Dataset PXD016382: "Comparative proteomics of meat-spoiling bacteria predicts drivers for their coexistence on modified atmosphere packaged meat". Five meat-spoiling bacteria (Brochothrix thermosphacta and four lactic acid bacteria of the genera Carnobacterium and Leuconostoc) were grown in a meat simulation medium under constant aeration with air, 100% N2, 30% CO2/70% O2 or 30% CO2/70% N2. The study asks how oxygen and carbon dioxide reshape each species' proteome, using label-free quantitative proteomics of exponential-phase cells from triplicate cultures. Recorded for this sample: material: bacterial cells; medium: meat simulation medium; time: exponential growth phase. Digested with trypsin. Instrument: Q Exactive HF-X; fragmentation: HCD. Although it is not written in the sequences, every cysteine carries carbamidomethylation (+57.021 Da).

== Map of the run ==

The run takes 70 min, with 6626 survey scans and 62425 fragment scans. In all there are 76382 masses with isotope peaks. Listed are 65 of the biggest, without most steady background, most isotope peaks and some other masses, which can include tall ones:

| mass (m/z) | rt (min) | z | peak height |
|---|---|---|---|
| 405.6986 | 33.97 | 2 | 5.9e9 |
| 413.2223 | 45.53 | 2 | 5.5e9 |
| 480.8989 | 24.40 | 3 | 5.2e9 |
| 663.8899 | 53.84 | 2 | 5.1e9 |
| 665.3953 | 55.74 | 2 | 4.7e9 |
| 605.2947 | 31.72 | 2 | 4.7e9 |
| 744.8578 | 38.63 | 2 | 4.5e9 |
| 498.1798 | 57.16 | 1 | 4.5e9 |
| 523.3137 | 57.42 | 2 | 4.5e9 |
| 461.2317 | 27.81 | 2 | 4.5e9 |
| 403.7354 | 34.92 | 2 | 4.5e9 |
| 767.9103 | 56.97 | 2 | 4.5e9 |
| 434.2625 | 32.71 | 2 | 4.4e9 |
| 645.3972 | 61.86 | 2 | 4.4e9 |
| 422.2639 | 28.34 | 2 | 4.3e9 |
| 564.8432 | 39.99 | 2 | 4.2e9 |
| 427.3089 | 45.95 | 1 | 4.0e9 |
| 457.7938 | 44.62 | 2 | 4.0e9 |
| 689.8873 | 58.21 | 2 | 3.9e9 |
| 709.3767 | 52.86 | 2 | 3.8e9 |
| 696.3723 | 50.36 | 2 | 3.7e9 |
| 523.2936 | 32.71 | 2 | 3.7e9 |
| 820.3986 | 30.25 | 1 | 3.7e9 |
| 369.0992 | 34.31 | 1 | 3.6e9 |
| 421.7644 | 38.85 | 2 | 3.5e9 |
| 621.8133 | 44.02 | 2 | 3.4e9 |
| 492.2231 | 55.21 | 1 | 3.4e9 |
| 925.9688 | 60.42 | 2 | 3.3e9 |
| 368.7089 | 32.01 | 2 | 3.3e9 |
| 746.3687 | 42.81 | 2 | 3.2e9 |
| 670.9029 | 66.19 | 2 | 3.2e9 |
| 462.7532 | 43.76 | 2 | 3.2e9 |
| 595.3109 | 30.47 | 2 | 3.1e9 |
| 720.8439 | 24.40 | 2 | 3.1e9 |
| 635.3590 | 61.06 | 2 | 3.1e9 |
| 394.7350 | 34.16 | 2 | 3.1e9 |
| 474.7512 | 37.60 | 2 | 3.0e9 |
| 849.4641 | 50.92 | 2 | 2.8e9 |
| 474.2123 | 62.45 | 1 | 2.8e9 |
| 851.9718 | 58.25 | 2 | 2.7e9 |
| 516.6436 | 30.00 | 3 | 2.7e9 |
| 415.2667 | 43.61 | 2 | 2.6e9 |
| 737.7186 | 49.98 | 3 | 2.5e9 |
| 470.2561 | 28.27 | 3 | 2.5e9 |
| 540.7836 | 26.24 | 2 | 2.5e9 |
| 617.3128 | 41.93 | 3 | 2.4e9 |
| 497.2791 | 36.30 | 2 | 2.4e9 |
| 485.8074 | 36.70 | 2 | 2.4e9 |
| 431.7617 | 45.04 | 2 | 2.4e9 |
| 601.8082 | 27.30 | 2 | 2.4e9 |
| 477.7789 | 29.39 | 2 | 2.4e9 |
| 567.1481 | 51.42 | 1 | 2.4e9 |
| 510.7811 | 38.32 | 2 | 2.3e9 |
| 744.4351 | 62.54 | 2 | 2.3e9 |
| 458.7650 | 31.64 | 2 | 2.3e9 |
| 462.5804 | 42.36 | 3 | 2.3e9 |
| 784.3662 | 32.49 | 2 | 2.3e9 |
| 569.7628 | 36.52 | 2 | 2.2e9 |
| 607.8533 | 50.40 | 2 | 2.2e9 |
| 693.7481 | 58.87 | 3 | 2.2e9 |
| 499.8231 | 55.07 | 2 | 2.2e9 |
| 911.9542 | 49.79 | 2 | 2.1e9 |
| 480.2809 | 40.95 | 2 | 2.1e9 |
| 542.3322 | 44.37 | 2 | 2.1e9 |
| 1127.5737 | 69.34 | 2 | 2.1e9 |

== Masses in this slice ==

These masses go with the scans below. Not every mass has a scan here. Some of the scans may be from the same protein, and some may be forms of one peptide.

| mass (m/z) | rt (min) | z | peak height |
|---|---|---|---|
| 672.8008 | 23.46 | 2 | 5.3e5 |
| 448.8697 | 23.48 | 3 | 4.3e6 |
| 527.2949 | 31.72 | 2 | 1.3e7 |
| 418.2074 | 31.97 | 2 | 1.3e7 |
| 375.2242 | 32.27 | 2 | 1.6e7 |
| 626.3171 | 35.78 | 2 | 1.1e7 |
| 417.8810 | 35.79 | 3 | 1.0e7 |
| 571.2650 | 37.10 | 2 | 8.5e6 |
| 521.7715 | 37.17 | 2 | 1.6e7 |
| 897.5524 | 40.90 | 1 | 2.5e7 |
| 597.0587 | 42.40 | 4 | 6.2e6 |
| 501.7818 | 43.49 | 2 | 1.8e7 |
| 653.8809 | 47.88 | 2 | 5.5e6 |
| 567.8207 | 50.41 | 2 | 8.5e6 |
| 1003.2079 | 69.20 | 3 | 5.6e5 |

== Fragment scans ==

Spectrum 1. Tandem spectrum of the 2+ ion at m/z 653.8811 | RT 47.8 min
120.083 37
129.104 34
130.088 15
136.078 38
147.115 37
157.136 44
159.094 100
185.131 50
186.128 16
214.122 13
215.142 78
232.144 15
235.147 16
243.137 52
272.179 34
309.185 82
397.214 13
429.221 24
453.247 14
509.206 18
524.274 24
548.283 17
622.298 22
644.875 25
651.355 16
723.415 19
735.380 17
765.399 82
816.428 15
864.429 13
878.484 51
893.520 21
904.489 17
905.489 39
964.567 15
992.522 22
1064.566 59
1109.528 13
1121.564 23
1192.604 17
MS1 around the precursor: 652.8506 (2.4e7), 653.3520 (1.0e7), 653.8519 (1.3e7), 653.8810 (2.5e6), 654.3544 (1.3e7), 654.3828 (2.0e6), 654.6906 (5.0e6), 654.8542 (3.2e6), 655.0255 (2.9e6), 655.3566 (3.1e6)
Leading candidate: QTLAGIYGVSVAK
Confidence in the match: 0.90
From: DNA mismatch repair protein MutL (mutL, A0AAW9K099)
Ion assignments: 147.115 (y1), 723.415 (y7), 893.520 (y9), 130.088 (y1-17), 397.214 (b4-17), 453.247 (b5-18), 644.875 (prec-18(2+)), 136.078 (Imm-Y)

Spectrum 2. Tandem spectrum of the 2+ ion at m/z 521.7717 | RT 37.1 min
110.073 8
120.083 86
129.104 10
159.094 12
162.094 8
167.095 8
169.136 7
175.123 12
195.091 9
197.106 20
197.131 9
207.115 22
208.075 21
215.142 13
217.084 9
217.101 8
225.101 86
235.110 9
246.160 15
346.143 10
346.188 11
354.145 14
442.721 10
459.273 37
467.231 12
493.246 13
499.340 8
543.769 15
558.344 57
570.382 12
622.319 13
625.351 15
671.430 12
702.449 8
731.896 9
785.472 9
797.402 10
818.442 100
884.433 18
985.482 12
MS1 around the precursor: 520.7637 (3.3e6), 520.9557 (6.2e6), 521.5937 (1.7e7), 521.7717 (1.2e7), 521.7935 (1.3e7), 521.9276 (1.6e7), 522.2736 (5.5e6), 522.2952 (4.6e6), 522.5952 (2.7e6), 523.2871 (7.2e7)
Leading candidate: SHPVWFNR
Confidence in the match: 0.80
From: DNA mismatch repair protein MutL (mutL, A0AAW9K099), if the peptide is right
Ion assignments: 622.319 (y4), 818.442 (y6), 225.101 (b2), 197.106 (a2), 197.131 (internal PV), 110.073 (Imm-H), 120.083 (Imm-F), 159.094 (Imm-W)

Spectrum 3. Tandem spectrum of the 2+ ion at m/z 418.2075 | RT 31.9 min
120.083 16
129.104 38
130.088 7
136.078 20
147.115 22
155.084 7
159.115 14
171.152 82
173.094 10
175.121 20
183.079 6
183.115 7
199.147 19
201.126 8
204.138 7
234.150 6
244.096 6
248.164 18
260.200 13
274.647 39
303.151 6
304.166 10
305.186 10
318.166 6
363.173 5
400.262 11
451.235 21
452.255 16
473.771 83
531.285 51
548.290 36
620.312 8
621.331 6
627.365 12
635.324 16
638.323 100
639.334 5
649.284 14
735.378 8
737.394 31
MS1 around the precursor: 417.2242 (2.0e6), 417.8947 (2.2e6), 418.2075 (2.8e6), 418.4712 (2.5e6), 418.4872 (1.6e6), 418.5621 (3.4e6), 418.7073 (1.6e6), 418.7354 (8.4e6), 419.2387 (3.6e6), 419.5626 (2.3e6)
Leading candidate: EASPFER
Confidence in the match: 0.99
From: DNA mismatch repair protein MutL (mutL, A0AAW9K099)
Ion assignments: 175.121 (y1), 304.166 (y2), 451.235 (y3), 548.290 (y4), 274.647 (y4(2+)), 635.324 (y5), 318.166 (y5(2+)), 183.079 (b2-18), 173.094 (a2), 120.083 (Imm-F)

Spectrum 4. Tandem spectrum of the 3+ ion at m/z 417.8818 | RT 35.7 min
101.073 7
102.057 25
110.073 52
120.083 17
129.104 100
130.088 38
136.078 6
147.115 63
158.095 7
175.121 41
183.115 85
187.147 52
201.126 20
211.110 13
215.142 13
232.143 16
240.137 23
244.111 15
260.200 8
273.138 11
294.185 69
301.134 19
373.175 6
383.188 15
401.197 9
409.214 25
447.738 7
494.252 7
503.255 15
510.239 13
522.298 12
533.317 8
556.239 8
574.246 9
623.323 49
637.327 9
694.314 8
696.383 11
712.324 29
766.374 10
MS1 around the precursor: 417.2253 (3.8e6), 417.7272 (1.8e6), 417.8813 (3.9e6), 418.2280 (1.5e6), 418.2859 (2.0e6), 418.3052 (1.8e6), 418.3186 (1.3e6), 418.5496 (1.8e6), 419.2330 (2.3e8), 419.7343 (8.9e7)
Leading candidate: EVEKEDLDFK
Confidence in the match: 0.99
From: DNA mismatch repair protein MutL (mutL, A0AAW9K099)
Ion assignments: 147.115 (y1), 294.185 (y2), 409.214 (y3), 522.298 (y4), 637.327 (y5), 766.374 (y6), 447.738 (y7(2+)), 129.104 (y1-18), 130.088 (y1-17), 503.255 (y8-18(2+)), 211.110 (b2-18), 712.324 (b6-18), 102.057 (a1), 201.126 (a2), 373.175 (internal KED), 120.083 (Imm-F)

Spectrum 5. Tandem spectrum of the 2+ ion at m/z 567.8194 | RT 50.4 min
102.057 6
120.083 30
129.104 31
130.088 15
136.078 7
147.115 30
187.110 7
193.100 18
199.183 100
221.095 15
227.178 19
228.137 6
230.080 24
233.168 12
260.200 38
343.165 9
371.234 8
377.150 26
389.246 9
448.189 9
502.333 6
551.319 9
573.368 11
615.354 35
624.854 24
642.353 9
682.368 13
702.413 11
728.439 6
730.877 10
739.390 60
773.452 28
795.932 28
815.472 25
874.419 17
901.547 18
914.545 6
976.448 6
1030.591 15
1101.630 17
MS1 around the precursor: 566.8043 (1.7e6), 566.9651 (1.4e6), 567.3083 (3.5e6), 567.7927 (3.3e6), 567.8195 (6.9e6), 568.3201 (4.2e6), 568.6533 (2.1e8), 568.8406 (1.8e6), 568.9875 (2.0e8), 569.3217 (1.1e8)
Leading candidate: GYVSLPELTR
Confidence in the match: 0.99
From: DNA mismatch repair protein MutL (mutL, A0AAW9K099)
Ion assignments: 615.354 (y5), 728.439 (y6), 815.472 (y7), 914.545 (y8), 221.095 (b2), 193.100 (a2), 102.057 (Imm-E), 136.078 (Imm-Y)
Probably mixed in: IINDFAEKAEALEIK, charge 3, m/z 568.65; its peaks: 147.115 (y1), 227.178 (b2), 260.200 (y2), 389.246 (y3), 502.333 (y4), 573.368 (y5), 702.413 (y6), 773.452 (y7), 901.547 (y8), 1030.591 (y9), 1101.630 (y10)

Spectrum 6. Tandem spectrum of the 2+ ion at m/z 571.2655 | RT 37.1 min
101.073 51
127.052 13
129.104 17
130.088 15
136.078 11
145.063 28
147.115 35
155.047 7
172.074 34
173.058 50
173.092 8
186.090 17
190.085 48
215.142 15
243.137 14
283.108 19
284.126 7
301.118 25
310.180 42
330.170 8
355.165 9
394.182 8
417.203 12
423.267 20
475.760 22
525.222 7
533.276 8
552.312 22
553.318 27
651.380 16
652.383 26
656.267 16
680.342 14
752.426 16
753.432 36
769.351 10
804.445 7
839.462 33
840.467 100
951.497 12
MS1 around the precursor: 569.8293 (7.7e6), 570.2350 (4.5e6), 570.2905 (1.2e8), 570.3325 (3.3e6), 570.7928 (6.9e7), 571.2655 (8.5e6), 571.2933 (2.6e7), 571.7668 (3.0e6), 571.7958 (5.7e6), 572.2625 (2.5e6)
Leading candidate: EATAIMMSCK
Confidence in the match: 0.90
From: DNA mismatch repair protein MutL (mutL, A0AAW9K099)
Ion assignments: 147.115 (y1), 394.182 (y3), 525.222 (y4), 656.267 (y5), 769.351 (y6), 129.104 (y1-18), 130.088 (y1-17), 284.126 (b3-18), 355.165 (b4-18), 173.092 (a2)
Probably mixed in: DGQSTVELYK, charge 2, m/z 570.29; its peaks: 173.058 (b2), 301.118 (b3), 310.180 (y2), 423.267 (y3), 552.312 (y4), 651.380 (y5), 752.426 (y6), 839.462 (y7)

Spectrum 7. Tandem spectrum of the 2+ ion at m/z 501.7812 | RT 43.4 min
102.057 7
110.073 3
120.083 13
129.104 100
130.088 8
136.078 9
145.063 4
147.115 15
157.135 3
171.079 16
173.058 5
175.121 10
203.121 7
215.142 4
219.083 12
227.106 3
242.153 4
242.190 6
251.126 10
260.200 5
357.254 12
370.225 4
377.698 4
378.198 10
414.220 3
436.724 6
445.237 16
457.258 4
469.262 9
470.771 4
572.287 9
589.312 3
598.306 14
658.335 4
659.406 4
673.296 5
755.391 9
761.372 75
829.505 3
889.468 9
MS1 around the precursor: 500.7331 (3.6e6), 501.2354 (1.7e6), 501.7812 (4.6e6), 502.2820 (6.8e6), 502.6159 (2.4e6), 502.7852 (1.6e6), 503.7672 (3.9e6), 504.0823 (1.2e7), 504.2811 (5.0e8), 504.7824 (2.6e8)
Leading candidate: IKYEFFR
Confidence in the match: 0.99
From: DNA mismatch repair protein MutL (mutL, A0AAW9K099)
Ion assignments: 175.121 (y1), 469.262 (y3), 598.306 (y4), 761.372 (y5), 889.468 (y6), 445.237 (y6(2+)), 242.190 (b2), 436.724 (y6-17(2+)), 102.057 (Imm-E), 120.083 (Imm-F), 136.078 (Imm-Y)
Probably mixed in: RAAASDQSTFLPLK, charge 3, m/z 502.28; its peaks: 147.115 (y1), 260.200 (y2), 357.254 (y3), 370.225 (b4), 457.258 (b5), 572.287 (b6)

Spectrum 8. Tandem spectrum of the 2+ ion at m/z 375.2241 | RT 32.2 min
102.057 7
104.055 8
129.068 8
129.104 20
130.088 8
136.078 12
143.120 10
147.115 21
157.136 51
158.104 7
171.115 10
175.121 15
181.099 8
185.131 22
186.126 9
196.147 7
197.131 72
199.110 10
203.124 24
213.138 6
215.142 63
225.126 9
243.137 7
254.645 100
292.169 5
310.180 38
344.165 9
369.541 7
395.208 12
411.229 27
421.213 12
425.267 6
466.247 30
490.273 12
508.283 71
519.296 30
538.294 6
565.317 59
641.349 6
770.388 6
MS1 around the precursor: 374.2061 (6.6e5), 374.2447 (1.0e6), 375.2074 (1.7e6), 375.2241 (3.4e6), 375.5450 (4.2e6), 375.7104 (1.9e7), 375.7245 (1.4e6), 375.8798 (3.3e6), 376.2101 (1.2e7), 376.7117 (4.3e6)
Leading candidate: AIVAGYR
Confidence in the match: 0.65
From: DNA mismatch repair protein MutL (mutL, A0AAW9K099), if the peptide is right
Ion assignments: 175.121 (y1), 395.208 (y3), 466.247 (y4), 565.317 (y5), 185.131 (b2), 157.136 (a2), 136.078 (Imm-Y)

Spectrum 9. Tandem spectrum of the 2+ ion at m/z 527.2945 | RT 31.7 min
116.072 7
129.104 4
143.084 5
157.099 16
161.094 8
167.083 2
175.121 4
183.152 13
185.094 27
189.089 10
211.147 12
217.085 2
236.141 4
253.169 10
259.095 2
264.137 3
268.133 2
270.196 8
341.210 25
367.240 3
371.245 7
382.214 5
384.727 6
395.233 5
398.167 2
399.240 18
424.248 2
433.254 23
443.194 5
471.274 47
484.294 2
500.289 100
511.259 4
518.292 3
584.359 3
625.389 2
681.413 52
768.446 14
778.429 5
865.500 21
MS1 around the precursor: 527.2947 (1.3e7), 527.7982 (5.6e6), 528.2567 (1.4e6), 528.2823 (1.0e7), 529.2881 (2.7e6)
Leading candidate: STPSPIPAQR
Confidence in the match: 0.99
From: DNA mismatch repair protein MutL (mutL, A0AAW9K099)
Ion assignments: 175.121 (y1), 471.274 (y4), 584.359 (y5), 681.413 (y6), 341.210 (y6(2+)), 768.446 (y7), 384.727 (y7(2+)), 865.500 (y8), 433.254 (y8(2+)), 189.089 (b2), 424.248 (y8-18(2+)), 268.133 (b3-18), 161.094 (a2), 518.292 (prec-18(2+)), 157.099 (internal PS-28), 167.083 (internal PS-18), 183.152 (internal PI-28), 185.094 (internal PS), 211.147 (internal PI), 395.233 (internal PSPI)

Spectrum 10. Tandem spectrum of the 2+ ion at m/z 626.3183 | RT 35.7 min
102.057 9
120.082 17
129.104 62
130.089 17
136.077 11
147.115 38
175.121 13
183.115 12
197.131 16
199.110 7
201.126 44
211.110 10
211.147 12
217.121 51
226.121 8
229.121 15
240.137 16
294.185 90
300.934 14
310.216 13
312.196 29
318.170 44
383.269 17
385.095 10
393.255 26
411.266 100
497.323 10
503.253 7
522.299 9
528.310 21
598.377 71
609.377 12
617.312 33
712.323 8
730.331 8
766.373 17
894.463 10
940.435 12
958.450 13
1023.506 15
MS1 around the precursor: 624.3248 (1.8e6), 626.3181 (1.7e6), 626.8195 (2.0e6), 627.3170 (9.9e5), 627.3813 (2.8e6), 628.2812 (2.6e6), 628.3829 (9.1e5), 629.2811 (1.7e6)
Same neutral mass as scan 4, in a different charge state and at about the same time. Recurring here: scan 4's y1, y2, y4 and y6.
Leading candidate: EVEKEDLDFK
Confidence in the match: 0.99
From: DNA mismatch repair protein MutL (mutL, A0AAW9K099)
Ion assignments: 147.115 (y1), 294.185 (y2), 522.299 (y4), 766.373 (y6), 894.463 (y7), 1023.506 (y8), 229.121 (b2), 730.331 (b6), 958.450 (b8), 129.104 (y1-18), 130.089 (y1-17), 503.253 (y8-18(2+)), 211.110 (b2-18), 712.323 (b6-18), 940.435 (b8-18), 102.057 (a1), 201.126 (a2), 617.312 (prec-18(2+)), 120.082 (Imm-F)

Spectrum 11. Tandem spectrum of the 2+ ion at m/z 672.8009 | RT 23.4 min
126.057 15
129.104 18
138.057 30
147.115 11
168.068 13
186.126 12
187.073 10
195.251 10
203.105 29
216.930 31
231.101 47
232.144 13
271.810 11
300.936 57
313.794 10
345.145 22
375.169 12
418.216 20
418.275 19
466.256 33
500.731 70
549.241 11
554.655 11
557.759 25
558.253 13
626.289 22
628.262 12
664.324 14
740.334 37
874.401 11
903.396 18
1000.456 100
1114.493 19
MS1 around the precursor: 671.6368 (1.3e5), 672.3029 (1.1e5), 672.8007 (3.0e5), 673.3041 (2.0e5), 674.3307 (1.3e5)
Leading candidate: TENPYNCPHGR
Confidence in the match: 0.99
From: DNA mismatch repair protein MutL (mutL, A0AAW9K099)
Ion assignments: 232.144 (y2), 466.256 (y4), 626.289 (y5), 740.334 (y6), 903.396 (y7), 1000.456 (y8), 500.731 (y8(2+)), 1114.493 (y9), 557.759 (y9(2+)), 231.101 (b2), 345.145 (b3), 549.241 (y9-17(2+)), 203.105 (a2), 375.169 (internal NPY)

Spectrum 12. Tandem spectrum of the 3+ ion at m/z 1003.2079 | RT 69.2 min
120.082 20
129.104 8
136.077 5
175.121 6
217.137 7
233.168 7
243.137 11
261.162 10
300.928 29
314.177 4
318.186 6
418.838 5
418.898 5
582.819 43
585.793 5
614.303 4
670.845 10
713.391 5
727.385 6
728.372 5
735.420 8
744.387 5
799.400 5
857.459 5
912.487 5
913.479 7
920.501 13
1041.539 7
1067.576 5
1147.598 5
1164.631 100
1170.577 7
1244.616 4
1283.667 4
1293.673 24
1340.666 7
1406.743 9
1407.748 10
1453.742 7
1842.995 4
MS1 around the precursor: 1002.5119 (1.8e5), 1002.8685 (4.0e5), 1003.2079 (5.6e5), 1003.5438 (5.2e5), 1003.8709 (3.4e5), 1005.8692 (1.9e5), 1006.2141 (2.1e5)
Leading candidate: IKENNEALEEIGLFLEPFGQNSFLVR picked at isotope +1
Confidence in the match: 0.99
From: DNA mismatch repair protein MutL (mutL, A0AAW9K099)
Ion assignments: 175.121 (y1), 735.420 (y6), 920.501 (y8), 1067.576 (y9), 1164.631 (y10), 582.819 (y10(2+)), 1293.673 (y11), 1406.743 (y12), 243.137 (b4(2+)), 728.372 (b6), 799.400 (b7), 912.487 (b8), 1041.539 (b9), 1170.577 (b10), 585.793 (b10(2+)), 1283.667 (b11), 1340.666 (b12), 670.845 (b12(2+)), 1453.742 (b13), 727.385 (b13(2+)), 857.459 (b15(2+)), 1842.995 (b16), 1147.598 (y10-17), 913.479 (b16-17(2+)), 1407.748 (b25-18(2+)), 233.168 (internal LF-28), 261.162 (internal LF), 318.186 (internal GLF), 120.082 (Imm-F)

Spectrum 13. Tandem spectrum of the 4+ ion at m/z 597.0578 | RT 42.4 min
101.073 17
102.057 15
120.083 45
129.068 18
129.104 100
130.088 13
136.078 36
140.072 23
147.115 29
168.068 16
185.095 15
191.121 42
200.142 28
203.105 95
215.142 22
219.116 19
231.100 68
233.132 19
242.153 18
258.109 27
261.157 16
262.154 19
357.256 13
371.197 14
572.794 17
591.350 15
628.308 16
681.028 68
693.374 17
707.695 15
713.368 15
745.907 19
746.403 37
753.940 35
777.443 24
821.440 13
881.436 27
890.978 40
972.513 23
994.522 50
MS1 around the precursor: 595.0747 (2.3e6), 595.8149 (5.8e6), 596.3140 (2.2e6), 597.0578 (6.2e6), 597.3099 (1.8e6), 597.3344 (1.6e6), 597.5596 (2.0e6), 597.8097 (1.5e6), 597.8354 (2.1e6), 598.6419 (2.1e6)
Leading candidate: TENPYNCPHGRPVLIQFTNK
Confidence in the match: 0.90
From: DNA mismatch repair protein MutL (mutL, A0AAW9K099)
Ion assignments: 147.115 (y1), 261.157 (y2), 753.940 (y13(2+)), 890.978 (y15(2+)), 972.513 (y16(2+)), 681.028 (y17(3+)), 231.100 (b2), 129.104 (y1-18), 130.088 (y1-17), 203.105 (a2), 242.153 (internal IQ), 101.073 (Imm-Q), 102.057 (Imm-E), 120.083 (Imm-F), 136.078 (Imm-Y)

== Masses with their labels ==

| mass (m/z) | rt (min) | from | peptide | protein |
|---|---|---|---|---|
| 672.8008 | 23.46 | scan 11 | TENPYNCPHGR | mutL |
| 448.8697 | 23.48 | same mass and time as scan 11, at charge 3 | TENPYNCPHGR | mutL |
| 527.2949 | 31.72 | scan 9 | STPSPIPAQR | mutL |
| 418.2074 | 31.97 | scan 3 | EASPFER | mutL |
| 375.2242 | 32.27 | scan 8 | AIVAGYR (uncertain) | mutL, if the peptide is right |
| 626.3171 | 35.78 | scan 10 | EVEKEDLDFK | mutL |
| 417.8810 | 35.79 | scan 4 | EVEKEDLDFK | mutL |
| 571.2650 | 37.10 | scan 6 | EATAIMMSCK | mutL |
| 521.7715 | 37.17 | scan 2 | SHPVWFNR (uncertain) | mutL, if the peptide is right |
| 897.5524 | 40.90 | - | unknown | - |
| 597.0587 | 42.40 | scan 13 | TENPYNCPHGRPVLIQFTNK | mutL |
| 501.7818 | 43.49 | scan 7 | IKYEFFR | mutL |
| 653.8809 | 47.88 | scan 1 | QTLAGIYGVSVAK | mutL |
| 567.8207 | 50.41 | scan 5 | GYVSLPELTR | mutL |
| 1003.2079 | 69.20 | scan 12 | IKENNEALEEIGLFLEPFGQNSFLVR picked at isotope +1 | mutL |

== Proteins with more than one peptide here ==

- Scans 1, 3, 4, 5, 6, 7, 9, 10, 11, 12 and 13: 10 peptides of DNA mismatch repair protein MutL (mutL, A0AAW9K099). These scans cover residues 206-218, 222-231, 234-243, 405-421, 547-553, 582-607, 642-651 and 675-694 of its 707 residues. Scans 2 and 8 may belong here too.